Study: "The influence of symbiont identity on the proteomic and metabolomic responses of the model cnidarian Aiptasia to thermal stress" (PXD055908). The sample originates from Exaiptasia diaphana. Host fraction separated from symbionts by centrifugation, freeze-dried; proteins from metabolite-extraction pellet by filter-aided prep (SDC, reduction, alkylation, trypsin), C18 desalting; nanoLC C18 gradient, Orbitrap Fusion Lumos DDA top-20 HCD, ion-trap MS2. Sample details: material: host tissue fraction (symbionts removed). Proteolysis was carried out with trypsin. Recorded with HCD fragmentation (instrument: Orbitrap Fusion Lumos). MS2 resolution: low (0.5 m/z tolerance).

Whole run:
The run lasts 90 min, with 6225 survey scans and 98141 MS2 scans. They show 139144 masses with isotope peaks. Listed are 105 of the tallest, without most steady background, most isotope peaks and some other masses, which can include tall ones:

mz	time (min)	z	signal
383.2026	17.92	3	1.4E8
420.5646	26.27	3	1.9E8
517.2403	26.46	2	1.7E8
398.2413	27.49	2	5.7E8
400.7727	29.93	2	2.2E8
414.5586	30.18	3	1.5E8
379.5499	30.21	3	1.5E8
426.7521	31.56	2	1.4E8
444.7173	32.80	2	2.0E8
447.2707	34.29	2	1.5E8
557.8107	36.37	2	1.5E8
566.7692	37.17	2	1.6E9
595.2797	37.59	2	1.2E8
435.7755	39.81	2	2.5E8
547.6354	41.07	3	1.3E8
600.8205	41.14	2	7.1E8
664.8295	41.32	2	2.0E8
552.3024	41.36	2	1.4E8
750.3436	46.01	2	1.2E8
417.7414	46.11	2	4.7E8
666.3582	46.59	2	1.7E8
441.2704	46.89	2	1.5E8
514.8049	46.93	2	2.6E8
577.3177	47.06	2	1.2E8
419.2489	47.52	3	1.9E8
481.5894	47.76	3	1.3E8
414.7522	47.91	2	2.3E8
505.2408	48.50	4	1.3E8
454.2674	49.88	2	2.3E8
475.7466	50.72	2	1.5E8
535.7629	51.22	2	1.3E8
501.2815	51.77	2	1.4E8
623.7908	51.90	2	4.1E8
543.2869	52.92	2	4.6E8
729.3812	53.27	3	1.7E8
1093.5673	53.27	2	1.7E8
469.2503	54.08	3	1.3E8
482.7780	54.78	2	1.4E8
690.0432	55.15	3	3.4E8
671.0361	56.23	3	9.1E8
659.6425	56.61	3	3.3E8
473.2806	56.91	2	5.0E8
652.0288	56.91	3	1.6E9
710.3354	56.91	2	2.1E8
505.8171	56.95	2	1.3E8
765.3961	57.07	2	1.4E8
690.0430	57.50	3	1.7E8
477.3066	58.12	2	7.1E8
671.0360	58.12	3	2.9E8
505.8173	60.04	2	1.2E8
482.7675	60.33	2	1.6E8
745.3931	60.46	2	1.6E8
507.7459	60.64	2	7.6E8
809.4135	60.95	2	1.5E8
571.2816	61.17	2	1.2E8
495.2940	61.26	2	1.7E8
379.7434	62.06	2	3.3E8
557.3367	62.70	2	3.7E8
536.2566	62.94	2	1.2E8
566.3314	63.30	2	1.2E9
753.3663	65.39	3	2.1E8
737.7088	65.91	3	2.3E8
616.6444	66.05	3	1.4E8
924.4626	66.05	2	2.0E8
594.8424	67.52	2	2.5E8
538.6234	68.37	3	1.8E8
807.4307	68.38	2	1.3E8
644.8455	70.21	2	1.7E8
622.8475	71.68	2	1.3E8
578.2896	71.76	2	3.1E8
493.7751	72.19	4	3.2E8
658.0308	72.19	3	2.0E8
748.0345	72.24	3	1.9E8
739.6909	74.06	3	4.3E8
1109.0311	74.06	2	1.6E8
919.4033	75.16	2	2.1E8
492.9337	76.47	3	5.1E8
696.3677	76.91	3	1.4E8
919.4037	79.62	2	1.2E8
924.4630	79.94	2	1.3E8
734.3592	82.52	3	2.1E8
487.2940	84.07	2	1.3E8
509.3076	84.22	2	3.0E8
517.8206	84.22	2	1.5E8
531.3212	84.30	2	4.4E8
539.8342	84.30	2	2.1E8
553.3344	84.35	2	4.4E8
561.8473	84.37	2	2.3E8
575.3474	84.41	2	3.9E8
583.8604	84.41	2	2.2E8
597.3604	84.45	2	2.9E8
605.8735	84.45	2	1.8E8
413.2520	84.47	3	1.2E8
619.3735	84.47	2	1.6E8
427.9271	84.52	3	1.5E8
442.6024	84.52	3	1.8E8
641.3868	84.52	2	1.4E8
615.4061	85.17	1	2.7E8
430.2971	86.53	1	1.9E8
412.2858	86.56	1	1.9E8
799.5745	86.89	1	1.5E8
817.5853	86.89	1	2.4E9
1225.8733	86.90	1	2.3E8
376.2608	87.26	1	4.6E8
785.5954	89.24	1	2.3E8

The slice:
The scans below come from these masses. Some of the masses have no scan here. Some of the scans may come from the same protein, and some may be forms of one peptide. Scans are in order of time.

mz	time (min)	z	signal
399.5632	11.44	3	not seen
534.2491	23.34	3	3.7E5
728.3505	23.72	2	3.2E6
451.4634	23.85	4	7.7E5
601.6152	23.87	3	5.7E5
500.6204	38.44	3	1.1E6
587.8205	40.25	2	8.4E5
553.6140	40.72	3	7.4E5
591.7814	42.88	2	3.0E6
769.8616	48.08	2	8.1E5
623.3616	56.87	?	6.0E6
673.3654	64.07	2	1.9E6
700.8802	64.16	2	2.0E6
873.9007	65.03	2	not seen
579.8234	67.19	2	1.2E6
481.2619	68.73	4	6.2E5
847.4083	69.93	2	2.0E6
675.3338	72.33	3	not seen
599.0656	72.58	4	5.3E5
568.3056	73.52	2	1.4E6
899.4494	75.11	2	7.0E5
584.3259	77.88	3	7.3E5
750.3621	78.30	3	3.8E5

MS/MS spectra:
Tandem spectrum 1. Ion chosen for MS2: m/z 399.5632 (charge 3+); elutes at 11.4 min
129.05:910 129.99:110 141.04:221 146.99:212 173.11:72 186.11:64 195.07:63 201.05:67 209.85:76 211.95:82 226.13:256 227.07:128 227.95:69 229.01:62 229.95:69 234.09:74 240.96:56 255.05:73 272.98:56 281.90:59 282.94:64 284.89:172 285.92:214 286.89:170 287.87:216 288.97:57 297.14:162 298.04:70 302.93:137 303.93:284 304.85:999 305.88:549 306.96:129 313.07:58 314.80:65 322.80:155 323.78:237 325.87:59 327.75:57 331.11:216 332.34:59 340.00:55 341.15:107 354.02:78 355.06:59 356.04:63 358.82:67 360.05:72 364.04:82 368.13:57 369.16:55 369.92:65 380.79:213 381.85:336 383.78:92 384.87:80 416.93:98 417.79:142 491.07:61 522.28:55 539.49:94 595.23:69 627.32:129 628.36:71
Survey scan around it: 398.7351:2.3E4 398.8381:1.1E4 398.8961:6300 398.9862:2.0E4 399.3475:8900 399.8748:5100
Annotation: none
Peptide call: no reliable match

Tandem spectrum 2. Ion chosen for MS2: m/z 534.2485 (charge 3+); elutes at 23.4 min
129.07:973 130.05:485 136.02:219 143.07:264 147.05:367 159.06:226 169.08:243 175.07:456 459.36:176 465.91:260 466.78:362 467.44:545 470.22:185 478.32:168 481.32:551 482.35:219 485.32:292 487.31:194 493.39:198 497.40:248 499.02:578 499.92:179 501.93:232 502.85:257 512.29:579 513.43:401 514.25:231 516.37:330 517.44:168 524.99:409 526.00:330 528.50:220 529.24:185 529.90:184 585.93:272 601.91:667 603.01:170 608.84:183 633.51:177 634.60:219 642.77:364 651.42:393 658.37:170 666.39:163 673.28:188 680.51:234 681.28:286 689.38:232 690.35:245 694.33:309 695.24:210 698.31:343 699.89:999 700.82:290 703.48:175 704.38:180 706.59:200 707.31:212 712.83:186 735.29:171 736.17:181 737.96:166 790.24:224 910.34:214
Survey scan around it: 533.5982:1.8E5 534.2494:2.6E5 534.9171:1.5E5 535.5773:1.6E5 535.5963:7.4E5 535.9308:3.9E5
Annotation: 694.33 y6; 493.39 y8^2+; 601.91 y10^2+; 651.42 y11^2+; 699.89 y12^2+; 175.07 y1 or a2; 528.50 prec-H2O^3+; 136.02 imm Y
Peptide call: TTPVGC[Carbamidomethyl]YKEDTSSR
Conf.: probable, 90%
Next best: none in contention

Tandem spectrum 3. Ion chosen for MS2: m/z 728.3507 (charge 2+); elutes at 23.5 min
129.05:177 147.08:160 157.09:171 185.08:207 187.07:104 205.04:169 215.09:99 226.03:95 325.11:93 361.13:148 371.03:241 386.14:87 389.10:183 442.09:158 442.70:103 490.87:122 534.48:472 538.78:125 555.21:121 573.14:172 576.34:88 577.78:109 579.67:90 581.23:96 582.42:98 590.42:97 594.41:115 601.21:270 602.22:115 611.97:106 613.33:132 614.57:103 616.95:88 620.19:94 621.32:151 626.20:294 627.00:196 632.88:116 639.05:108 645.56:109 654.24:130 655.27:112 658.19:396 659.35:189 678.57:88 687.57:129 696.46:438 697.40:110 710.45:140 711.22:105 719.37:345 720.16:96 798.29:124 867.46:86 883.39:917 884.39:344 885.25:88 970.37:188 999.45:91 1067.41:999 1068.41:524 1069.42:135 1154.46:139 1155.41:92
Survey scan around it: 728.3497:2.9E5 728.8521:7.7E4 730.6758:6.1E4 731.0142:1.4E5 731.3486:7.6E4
Annotation: 147.08 y1; 601.21 y6; 658.19 y7; 883.39 y9; 970.37 y10; 1067.41 y11; 534.48 y11^2+; 1154.46 y12; 577.78 y12^2+; 626.20 y13^2+; 205.04 b2; 389.10 b4; 573.14 b6; 798.29 b8; 129.05 y1-H2O; 187.07 b2-H2O; 371.03 b4-H2O; 555.21 b6-H2O; 361.13 a4; 719.37 prec-H2O^2+; 602.22 y6 13C; 659.35 y7 13C; 884.39 y9 13C; 1068.41 y11 13C; 1155.41 y12 13C
Peptide call: M[Oxidation]GPSPSPQGPGSNVK
Conf.: secure, 99%
Next best: none in contention

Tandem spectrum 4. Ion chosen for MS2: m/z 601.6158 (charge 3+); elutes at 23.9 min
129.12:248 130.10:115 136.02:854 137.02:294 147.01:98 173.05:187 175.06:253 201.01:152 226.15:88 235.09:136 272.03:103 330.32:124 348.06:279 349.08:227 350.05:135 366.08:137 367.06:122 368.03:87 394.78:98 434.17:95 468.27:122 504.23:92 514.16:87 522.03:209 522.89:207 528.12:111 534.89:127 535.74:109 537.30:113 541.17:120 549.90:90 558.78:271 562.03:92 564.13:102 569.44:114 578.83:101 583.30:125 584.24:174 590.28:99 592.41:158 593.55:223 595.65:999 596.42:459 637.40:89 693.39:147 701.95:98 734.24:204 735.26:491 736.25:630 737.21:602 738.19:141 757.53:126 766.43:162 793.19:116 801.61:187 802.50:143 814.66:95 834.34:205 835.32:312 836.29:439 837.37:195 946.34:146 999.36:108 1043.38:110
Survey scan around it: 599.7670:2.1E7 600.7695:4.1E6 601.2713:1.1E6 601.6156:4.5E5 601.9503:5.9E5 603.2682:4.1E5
Annotation: 175.06 y1; 330.32 y5^2+; 394.78 y6^2+; 537.30 y8^2+; 766.43 y12^2+; 201.01 b2; 272.03 b3; 583.30 b6-H2O; 173.05 a2; 637.40 b11^2+ or y10^2+; 595.65 prec-H2O^3+
Peptide call: EAAEEAEREEEQARR
Conf.: secure, 99%
Next best: none in contention

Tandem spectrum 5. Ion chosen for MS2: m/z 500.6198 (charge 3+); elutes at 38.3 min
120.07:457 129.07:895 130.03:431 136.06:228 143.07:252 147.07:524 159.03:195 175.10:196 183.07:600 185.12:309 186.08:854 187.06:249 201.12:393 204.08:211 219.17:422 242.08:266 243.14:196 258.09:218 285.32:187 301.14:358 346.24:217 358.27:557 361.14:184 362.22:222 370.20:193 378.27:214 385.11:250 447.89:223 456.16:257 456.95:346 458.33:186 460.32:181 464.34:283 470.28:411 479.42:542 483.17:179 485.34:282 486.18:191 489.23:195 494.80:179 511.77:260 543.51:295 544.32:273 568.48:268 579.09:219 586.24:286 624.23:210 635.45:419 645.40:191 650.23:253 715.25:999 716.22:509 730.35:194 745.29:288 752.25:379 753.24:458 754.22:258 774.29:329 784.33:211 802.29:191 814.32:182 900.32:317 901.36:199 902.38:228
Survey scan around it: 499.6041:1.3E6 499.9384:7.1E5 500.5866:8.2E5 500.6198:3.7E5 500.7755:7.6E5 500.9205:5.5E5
Annotation: 147.07 y1; 361.14 y3; 460.32 y4; 902.38 y8; 370.20 b3; 485.34 b4; 784.33 b7; 456.95 b8^2+; 129.07 y1-H2O; 447.89 b8-H2O^2+; 242.08 b2 or y2-H2O; 494.80 prec-H2O^3+
Peptide call: LKQDIADQQVTLK
Conf.: secure, 99%
Next best: none in contention

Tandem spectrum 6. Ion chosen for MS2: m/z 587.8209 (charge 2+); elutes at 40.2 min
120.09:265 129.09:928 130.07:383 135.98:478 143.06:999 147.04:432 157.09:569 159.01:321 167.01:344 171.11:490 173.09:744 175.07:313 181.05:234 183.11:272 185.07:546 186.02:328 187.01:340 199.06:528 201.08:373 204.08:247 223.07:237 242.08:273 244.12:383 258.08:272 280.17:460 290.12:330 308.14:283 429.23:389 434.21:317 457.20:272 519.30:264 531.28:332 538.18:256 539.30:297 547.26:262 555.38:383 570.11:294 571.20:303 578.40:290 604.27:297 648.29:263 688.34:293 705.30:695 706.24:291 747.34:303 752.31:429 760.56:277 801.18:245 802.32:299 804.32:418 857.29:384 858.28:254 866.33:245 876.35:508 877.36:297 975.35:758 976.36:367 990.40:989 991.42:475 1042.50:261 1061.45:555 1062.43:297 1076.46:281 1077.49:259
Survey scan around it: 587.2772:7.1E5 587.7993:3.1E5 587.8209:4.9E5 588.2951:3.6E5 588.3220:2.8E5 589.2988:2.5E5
Annotation: 147.04 y1; 204.08 y2; 434.21 y4; 547.26 y5; 604.27 y6; 705.30 y7; 804.32 y8; 990.40 y10; 1061.45 y11; 531.28 y11^2+; 185.07 b2; 242.08 b3; 571.20 b6; 129.09 y1-H2O; 688.34 y7-NH3; 167.01 b2-H2O; 157.09 a2; 706.24 y7 13C; 991.42 y10 13C; 1062.43 y11 13C
Peptide call: IAGEVTGLTEGK
Conf.: secure, 99%
Next best: none in contention

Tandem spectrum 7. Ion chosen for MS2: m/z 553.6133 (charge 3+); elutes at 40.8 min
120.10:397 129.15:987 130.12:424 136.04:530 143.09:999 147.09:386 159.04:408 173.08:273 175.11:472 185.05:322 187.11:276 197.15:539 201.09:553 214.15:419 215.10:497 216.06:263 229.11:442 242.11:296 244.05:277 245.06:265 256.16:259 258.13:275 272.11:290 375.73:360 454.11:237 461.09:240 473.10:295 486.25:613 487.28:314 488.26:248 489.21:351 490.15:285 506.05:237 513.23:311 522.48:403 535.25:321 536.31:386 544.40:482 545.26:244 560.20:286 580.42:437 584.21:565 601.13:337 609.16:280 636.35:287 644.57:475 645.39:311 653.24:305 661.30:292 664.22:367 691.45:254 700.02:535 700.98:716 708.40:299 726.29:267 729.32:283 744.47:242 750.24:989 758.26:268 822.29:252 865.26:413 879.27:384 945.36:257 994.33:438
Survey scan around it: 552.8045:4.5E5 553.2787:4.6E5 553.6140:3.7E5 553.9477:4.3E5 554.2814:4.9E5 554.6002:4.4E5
Annotation: 175.11 y1; 486.25 y4; 945.36 y8; 580.42 y10^2+; 215.10 a2; 473.10 y8^2+ or y12^3+
Peptide call: ELQEDVEDSKPTLR
Conf.: secure, 99%
Next best: none in contention

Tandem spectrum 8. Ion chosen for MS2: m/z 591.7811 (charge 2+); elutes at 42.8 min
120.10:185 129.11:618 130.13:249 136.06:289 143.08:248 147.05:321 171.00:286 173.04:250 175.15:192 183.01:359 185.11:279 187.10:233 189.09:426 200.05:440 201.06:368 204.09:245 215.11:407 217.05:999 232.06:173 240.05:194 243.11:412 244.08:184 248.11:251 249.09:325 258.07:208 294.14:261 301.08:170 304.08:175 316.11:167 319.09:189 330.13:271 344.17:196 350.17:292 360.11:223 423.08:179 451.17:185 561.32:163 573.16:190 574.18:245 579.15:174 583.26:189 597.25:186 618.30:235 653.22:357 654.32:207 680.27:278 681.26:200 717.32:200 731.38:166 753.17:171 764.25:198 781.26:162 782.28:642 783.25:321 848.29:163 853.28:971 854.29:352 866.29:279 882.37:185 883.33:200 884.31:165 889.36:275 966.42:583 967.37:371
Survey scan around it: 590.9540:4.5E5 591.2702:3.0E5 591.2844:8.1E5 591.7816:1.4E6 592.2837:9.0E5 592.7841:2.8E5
Annotation: 147.05 y1; 294.14 y2; 423.08 y3; 653.22 y5; 782.28 y6; 853.28 y7; 966.42 y8; 217.05 b2; 330.13 b3; 889.36 b8; 129.11 y1-H2O; 764.25 y6-H2O; 189.09 a2; 120.10 imm F; 783.25 y6 13C; 854.29 y7 13C; 967.37 y8 13C
Peptide call: TDLAETEEFK
Conf.: secure, 99%
Next best: none in contention

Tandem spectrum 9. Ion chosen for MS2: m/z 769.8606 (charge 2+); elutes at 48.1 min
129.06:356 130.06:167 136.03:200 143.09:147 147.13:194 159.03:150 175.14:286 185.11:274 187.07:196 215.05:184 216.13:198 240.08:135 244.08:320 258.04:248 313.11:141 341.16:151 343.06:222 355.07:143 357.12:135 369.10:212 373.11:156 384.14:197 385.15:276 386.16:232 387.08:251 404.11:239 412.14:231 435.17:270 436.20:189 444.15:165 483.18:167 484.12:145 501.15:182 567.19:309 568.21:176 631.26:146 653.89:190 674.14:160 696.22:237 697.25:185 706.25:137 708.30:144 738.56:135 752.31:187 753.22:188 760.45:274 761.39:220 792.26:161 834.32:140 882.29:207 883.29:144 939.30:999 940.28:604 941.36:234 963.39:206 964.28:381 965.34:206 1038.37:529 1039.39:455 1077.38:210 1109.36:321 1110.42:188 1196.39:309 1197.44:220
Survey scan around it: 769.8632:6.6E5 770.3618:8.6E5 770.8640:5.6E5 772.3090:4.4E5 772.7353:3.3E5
Annotation: 147.13 y1; 404.11 y3; 567.19 y4; 696.22 y5; 882.29 y6; 939.30 y7; 1038.37 y8; 1109.36 y9; 1196.39 y10; 215.05 b2; 343.06 b3; 501.15 b5; 129.06 y1-H2O; 258.04 y2-H2O; 387.08 y3-NH3; 412.14 b4-H2O; 483.18 b5-H2O; 187.07 a2; 136.03 imm Y; 159.03 imm W; 883.29 y6 13C; 940.28 y7 13C; 1110.42 y9 13C; 1197.44 y10 13C
Peptide call: VDQSAVGWEYQEK
Conf.: secure, 99%
Next best: none in contention

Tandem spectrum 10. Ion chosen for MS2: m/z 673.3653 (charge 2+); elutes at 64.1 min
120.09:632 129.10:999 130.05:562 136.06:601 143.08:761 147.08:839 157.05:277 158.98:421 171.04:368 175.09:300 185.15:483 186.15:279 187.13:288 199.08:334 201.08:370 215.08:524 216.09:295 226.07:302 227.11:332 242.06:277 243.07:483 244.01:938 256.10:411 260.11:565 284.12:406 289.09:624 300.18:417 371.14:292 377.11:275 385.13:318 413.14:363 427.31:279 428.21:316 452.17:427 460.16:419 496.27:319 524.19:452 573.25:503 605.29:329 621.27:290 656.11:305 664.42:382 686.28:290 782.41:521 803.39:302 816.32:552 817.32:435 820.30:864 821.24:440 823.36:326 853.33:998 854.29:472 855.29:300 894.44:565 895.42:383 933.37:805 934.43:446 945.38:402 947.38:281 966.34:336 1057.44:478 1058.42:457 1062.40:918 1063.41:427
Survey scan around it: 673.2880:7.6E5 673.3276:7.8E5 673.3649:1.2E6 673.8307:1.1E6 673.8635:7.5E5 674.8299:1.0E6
Annotation: 147.08 y1; 377.11 y3; 605.29 y5; 820.30 y7; 933.37 y8; 1062.40 y9; 171.04 b2; 284.12 b3; 413.14 b4; 143.08 a2; 256.10 a3; 664.42 prec-H2O^2+; 821.24 y7 13C; 934.43 y8 13C; 1063.41 y9 13C
Peptide call: LGIELSQLDTEK
Conf.: secure, 99%
Next best: none in contention

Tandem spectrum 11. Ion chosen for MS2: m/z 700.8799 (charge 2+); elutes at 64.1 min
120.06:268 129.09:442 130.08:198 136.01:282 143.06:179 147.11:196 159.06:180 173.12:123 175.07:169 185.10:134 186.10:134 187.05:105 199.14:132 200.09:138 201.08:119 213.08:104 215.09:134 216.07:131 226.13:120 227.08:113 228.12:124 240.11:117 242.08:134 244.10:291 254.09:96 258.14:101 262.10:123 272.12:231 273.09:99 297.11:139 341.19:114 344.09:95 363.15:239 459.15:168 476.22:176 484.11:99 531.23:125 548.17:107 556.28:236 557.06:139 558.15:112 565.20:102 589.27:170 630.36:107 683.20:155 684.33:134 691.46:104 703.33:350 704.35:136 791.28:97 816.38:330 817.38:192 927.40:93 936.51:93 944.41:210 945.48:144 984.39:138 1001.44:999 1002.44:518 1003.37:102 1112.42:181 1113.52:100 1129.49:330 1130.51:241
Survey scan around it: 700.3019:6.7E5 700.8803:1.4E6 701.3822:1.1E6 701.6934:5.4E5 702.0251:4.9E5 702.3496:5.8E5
Annotation: 175.07 y1; 262.10 y2; 363.15 y3; 476.22 y4; 589.27 y5; 703.33 y6; 816.38 y7; 944.41 y8; 1001.44 y9; 1129.49 y10; 565.20 y10^2+; 173.12 b2; 272.12 b3; 459.15 y4-NH3; 927.40 y8-NH3; 254.09 b3-H2O; 244.10 a3 or y2-H2O; 704.35 y6 13C; 817.38 y7 13C; 945.48 y8 13C; 1002.44 y9 13C; 1130.51 y10 13C
Peptide call: DGVQGQLNLLTSR
Conf.: secure, 99%
Next best: none in contention

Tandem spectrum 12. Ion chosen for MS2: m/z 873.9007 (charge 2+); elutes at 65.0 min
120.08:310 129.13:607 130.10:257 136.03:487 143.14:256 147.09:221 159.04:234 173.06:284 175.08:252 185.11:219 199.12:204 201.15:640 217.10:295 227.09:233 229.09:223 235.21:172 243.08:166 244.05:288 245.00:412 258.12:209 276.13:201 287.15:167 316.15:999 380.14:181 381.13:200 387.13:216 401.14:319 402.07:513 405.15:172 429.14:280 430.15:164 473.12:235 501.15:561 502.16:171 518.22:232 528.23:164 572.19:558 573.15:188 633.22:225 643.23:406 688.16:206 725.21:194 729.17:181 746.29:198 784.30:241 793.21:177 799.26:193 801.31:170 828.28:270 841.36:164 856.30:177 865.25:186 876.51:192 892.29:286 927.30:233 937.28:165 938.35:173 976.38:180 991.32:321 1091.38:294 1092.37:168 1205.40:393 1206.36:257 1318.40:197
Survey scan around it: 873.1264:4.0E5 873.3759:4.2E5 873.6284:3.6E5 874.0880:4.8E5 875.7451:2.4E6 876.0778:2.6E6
Annotation: 147.09 y1; 276.13 y2; 405.15 y3; 518.22 y4; 633.22 y5; 746.29 y6; 976.38 y8; 1091.38 y9; 1205.40 y10; 1318.40 y11; 201.15 b2; 316.15 b3; 429.14 b4; 129.13 y1-H2O; 258.12 y2-H2O; 387.13 y3-H2O; 173.06 a2; 401.14 a4; 1092.37 y9 13C; 1206.36 y10 13C
Peptide call: AEDILNDDDIDIEEK
Conf.: secure, 99%
Next best: none in contention

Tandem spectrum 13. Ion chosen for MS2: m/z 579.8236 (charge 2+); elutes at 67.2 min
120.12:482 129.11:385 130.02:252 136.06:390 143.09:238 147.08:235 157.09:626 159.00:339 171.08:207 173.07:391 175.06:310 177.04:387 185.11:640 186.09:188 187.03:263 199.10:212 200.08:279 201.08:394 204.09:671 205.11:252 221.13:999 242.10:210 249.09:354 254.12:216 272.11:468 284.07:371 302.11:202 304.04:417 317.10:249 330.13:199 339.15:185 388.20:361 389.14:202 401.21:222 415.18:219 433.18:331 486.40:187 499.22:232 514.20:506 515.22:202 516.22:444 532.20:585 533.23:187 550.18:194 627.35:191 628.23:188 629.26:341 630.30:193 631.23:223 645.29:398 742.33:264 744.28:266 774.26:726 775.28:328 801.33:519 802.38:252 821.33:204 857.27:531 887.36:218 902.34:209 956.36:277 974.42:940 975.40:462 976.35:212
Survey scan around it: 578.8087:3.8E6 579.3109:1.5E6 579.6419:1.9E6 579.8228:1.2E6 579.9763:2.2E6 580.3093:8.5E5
Annotation: 175.06 y1; 304.04 y2; 532.20 y4; 645.29 y5; 774.26 y6; 887.36 y7; 974.42 y8; 185.11 b2; 272.11 b3; 514.20 b5; 627.35 b6; 254.12 b3-H2O; 157.09 a2; 533.23 y4 13C; 775.28 y6 13C; 975.40 y8 13C
Peptide call: ALSIELLDER
Conf.: secure, 99%
Next best: none in contention

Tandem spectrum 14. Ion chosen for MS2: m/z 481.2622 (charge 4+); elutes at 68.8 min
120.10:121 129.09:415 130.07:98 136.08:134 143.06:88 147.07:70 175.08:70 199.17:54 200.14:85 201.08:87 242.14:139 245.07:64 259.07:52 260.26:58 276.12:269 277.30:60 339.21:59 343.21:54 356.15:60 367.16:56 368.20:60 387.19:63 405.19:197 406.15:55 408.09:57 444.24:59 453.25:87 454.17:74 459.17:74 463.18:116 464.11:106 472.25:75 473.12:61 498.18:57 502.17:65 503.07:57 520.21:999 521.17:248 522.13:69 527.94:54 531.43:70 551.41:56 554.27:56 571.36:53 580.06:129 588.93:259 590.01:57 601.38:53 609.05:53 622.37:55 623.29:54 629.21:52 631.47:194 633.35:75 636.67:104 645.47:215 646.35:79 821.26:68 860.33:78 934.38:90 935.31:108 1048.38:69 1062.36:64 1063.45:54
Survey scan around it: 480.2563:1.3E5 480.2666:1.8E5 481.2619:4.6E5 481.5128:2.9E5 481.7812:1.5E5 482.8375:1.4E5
Annotation: 175.08 y1; 276.12 y2; 405.19 y3; 520.21 y4; 633.35 y5; 860.33 y7; 551.41 y9^2+; 242.14 b2; 343.21 b3; 934.38 b8; 588.93 b10^2+; 645.47 b11^2+; 259.07 y2-NH3; 387.19 y3-H2O; 502.17 y4-H2O; 580.06 b10-H2O^2+; 136.08 imm Y; 406.15 y3 13C; 521.17 y4 13C
Peptide call: LKTAYEDLKNLIDETR
Conf.: secure, 99%
Next best: none in contention

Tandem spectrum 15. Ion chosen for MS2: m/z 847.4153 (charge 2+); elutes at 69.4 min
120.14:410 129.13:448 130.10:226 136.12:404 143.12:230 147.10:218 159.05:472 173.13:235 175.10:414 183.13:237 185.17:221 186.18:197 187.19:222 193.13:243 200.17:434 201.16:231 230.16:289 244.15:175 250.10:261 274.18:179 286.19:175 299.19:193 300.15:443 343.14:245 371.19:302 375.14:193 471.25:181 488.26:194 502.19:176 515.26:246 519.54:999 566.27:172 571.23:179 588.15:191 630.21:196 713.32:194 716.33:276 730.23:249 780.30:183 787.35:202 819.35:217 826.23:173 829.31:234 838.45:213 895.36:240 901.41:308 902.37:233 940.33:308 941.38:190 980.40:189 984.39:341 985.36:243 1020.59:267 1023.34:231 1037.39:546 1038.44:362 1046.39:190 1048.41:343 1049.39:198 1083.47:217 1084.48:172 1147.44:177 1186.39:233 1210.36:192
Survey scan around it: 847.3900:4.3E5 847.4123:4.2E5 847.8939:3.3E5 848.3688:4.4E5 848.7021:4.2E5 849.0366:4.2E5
Annotation: 175.10 y1; 274.18 y2; 375.14 y3; 488.26 y4; 716.33 y6; 787.35 y7; 901.41 y8; 1048.41 y9; 1147.44 y10; 471.25 y4-NH3; 343.14 b3-H2O; 147.10 a2; 838.45 prec-H2O^2+; 159.05 imm W; 1049.39 y9 13C
Peptide call: SSWDAVM[Oxidation]NAEVLTVR
Conf.: secure, 99%
Next best: none in contention

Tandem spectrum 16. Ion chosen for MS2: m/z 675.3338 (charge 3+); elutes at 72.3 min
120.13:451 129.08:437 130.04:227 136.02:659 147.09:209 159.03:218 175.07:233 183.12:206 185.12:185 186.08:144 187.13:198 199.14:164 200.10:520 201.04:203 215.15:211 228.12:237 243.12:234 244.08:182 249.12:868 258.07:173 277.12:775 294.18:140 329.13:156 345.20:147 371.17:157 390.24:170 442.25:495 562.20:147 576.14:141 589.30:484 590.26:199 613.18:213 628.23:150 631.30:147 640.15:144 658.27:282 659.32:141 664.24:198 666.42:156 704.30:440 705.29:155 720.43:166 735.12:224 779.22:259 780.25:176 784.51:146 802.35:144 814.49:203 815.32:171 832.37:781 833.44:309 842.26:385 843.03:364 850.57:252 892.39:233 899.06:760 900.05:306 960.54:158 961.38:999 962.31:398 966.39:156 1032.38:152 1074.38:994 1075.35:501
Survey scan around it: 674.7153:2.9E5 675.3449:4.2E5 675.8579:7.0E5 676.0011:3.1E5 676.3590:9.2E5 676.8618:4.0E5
Against scan 8, this peptide measures about 841.43 Da heavier. Recurring here: that scan's y1, y2 and y8.
Annotation: 147.09 y1; 294.18 y2; 966.39 y8; 720.43 y12^2+; 562.20 y14^3+; 899.06 y15^2+; 228.12 b2; 129.08 y1-H2O; 200.10 a2; 842.26 y14^2+ or b7; 120.13 imm F
Peptide call: NLIDETRTDLAETEEFK
Conf.: favoured, 70%
Next best: none in contention

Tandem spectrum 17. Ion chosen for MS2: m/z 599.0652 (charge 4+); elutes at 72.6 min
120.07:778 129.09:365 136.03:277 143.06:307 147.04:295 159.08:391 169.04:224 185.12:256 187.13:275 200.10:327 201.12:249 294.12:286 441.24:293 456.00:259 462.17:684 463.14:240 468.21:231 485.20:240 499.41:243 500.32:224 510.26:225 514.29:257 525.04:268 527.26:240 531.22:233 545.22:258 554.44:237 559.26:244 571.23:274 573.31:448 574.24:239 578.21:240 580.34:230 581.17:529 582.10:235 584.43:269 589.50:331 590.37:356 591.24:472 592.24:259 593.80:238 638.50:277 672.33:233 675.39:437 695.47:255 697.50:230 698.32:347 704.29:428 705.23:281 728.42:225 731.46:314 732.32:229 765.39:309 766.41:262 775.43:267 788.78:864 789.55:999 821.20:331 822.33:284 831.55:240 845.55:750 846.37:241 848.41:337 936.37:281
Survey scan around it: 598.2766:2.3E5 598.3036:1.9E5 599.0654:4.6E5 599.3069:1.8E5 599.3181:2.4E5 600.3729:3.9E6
Annotation: 147.04 y1; 294.12 y2; 462.17 y4; 591.24 y5; 704.29 y6; 580.34 y10^2+; 698.32 y18^3+; 765.39 y20^3+; 187.13 b2; 675.39 b12^2+; 788.78 b14^2+; 845.55 b15^2+; 129.09 y1-H2O; 169.04 b2-H2O; 159.08 a2; 485.20 a5 or b9^2+; 120.07 imm F; 463.14 y4 13C
Peptide call: VSDPNKDIVEHDLNILEPAFK
Conf.: secure, 99%
Next best: none in contention

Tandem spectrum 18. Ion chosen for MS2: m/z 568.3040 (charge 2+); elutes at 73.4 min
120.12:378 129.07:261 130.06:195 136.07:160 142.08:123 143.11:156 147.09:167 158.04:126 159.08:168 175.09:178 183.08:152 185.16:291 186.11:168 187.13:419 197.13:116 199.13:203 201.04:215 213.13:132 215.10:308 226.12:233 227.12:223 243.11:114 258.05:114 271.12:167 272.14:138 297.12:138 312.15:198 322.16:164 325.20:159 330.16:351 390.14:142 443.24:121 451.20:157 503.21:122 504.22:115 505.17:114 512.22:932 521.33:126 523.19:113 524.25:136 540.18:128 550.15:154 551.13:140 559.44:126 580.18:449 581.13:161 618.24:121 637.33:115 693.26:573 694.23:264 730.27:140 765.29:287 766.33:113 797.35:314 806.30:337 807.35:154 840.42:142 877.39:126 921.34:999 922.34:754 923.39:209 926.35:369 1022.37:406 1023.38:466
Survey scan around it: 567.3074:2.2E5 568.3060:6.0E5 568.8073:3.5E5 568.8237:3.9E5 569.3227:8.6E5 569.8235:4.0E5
Annotation: 175.09 y1; 322.16 y2; 451.20 y3; 580.18 y4; 693.26 y5; 806.30 y6; 921.34 y7; 1022.37 y8; 512.22 y8^2+; 215.10 b2; 330.16 b3; 443.24 b4; 158.04 y1-NH3; 197.13 b2-H2O; 312.15 b3-H2O; 187.13 a2; 559.44 prec-H2O^2+; 120.12 imm F; 581.13 y4 13C; 694.23 y5 13C; 807.35 y6 13C; 922.34 y7 13C
Peptide call: LTDLLEEFR
Conf.: secure, 99%
Next best: none in contention

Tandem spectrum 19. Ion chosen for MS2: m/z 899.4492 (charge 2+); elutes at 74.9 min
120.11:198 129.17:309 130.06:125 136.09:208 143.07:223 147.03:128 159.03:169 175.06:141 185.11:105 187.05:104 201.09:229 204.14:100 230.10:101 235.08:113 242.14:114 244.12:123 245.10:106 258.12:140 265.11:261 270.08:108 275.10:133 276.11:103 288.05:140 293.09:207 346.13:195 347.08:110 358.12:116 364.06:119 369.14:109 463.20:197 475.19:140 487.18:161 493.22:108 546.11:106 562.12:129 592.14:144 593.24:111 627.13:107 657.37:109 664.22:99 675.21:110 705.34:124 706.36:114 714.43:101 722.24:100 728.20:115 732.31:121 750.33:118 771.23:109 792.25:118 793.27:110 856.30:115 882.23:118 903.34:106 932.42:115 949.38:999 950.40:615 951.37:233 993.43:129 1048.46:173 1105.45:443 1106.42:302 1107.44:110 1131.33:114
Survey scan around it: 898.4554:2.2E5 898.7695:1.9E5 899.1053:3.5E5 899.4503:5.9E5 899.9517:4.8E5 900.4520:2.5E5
Annotation: 147.03 y1; 592.14 y5; 705.34 y6; 949.38 y8; 1048.46 y9; 1105.45 y10; 293.09 b2; 364.06 b3; 493.22 b4; 750.33 b7; 288.05 y3-NH3; 932.42 y8-NH3; 275.10 b2-H2O; 346.13 b3-H2O; 562.12 b5-H2O; 675.21 b6-H2O; 732.31 b7-H2O; 265.11 a2; 722.24 a7; 475.19 y8^2+ or b4-H2O; 120.11 imm F; 136.09 imm Y; 950.40 y8 13C; 1106.42 y10 13C
Peptide call: EYAESLGVPFLE[Carbamidomethyl]TSAK
Conf.: outside chance, 30%
Next best: EYAESLGVPFLETSAK[Carbamidomethyl] (outside chance, 5%)
Localization is not certain.

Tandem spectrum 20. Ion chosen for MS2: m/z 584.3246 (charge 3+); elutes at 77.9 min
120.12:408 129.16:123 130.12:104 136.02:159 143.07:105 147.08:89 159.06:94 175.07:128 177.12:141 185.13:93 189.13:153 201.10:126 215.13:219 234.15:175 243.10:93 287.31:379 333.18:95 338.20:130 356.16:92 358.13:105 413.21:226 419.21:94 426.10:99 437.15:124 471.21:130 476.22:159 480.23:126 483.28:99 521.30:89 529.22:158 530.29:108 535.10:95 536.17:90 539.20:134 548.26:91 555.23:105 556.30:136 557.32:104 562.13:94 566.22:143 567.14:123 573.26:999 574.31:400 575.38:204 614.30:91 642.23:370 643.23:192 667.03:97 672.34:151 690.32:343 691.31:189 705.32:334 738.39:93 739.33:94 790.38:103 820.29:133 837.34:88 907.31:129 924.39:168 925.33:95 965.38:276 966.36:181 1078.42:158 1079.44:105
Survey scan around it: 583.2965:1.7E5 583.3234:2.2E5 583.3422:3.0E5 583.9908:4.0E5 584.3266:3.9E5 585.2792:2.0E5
Annotation: 175.07 y1; 476.22 y4; 573.26 y5; 287.31 y5^2+; 672.34 y6; 529.22 b4; 642.23 b5; 739.33 b6; 965.38 b8; 483.28 b8^2+; 1078.42 b9; 614.30 a5; 555.23 y5-H2O or y10^2+; 136.02 imm Y; 574.31 y5 13C; 643.23 b5 13C; 966.36 b8 13C; 1079.44 b9 13C
Peptide call: DYLHLPPEIVPSTLR picked at isotope +1
Conf.: secure, 99%
Next best: none in contention

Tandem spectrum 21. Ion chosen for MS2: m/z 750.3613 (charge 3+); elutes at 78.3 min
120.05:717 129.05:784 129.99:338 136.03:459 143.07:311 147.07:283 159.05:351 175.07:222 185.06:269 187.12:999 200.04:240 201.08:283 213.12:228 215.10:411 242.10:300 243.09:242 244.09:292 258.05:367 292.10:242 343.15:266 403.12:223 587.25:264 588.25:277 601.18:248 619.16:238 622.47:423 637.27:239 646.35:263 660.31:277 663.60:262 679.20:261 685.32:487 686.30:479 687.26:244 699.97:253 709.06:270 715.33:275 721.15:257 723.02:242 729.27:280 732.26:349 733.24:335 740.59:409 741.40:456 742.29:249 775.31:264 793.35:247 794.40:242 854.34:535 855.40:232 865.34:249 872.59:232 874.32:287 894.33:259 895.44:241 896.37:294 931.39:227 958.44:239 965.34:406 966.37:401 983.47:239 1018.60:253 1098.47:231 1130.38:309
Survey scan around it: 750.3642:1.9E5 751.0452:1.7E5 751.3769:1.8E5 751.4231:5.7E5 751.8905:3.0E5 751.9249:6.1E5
Annotation: 147.07 y1; 587.25 y5; 854.34 y8; 983.47 y9; 1130.38 y10; 622.47 y11^2+; 729.27 y13^2+; 896.37 y16^2+; 215.10 b2; 775.31 b14^2+; 129.05 y1-H2O; 588.25 b5-H2O; 187.12 a2; 865.34 a8; 679.20 y18^3+ or y12^2+; 120.05 imm F; 855.40 y8 13C
Peptide call: TLEDFADTLIM[Oxidation]EPGIHSSEK
Conf.: secure, 99%
Next best: none in contention

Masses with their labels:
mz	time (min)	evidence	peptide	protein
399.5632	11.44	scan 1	not assigned	-
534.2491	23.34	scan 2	TTPVGC[Carbamidomethyl]YKEDTSSR	Uncharacterized protein (A0A913X8K2)
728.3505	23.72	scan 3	M[Oxidation]GPSPSPQGPGSNVK	Uncharacterized protein (A0A913WW47)
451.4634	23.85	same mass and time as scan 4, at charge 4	EAAEEAEREEEQARR	SH3 domain-containing protein (A0A913WY66)
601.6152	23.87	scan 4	EAAEEAEREEEQARR	SH3 domain-containing protein (A0A913WY66)
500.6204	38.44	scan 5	LKQDIADQQVTLK	Calponin-homology (CH) domain-containing protein (A0A913XYH0)
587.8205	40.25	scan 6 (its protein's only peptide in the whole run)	IAGEVTGLTEGK	Superoxide dismutase [Cu-Zn] (A0A913WXQ6) (rests on one peptide)
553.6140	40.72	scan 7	ELQEDVEDSKPTLR	Calponin-homology (CH) domain-containing protein (A0A913XYH0)
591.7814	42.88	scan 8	TDLAETEEFK	Tubulin-specific chaperone A (A0A913X1I7)
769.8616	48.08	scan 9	VDQSAVGWEYQEK	SH3 domain-containing protein (A0A913WY66)
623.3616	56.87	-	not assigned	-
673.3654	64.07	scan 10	LGIELSQLDTEK	Calponin-homology (CH) domain-containing protein (A0A913XYH0)
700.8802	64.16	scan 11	DGVQGQLNLLTSR	Calponin-homology (CH) domain-containing protein (A0A913XYH0)
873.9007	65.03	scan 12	AEDILNDDDIDIEEK	Calponin-homology (CH) domain-containing protein (A0A913XYH0)
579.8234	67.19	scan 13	ALSIELLDER	Uncharacterized protein (A0A913X8K2)
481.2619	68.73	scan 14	LKTAYEDLKNLIDETR	Tubulin-specific chaperone A (A0A913X1I7)
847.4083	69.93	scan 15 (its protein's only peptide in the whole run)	SSWDAVM[Oxidation]NAEVLTVR	SAND domain-containing protein (A0A913XVR0) (rests on one peptide)
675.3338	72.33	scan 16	NLIDETRTDLAETEEFK (uncertain)	Tubulin-specific chaperone A (A0A913X1I7), if the peptide is right
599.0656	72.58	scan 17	VSDPNKDIVEHDLNILEPAFK	Calponin-homology (CH) domain-containing protein (A0A913XYH0)
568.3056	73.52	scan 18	LTDLLEEFR	Calponin-homology (CH) domain-containing protein (A0A913XYH0)
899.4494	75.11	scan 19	EYAESLGVPFLE[Carbamidomethyl]TSAK (only a guess)	Uncharacterized protein (A0A913WW47), if the peptide is right
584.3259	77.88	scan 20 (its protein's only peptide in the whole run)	DYLHLPPEIVPSTLR picked at isotope +1	Plectin/eS10 N-terminal domain-containing protein (A0A913WVH4) (rests on one peptide)
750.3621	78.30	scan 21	TLEDFADTLIM[Oxidation]EPGIHSSEK	Calponin-homology (CH) domain-containing protein (A0A913XYH0)

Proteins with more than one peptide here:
- Scans 2 and 13: 2 peptides of Uncharacterized protein (A0A913X8K2). These scans cover residues 287-310 of its 434 residues.
- Scans 4 and 9: 2 peptides of SH3 domain-containing protein (A0A913WY66). These scans cover residues 279-291 and 459-473 of its 585 residues.
- Scans 5, 7, 10, 11, 12, 17, 18 and 21: 8 peptides of Calponin-homology (CH) domain-containing protein (A0A913XYH0). These scans cover residues 1265-1273, 1353-1373, 2273-2286, 2600-2614, 2642-2653, 2873-2885, 3576-3588 and 3910-3929 of its 4075 residues.
- Scans 8 and 14: 2 peptides of Tubulin-specific chaperone A (A0A913X1I7). These scans cover residues 74-99 of its 112 residues. Scan 16 may belong here too.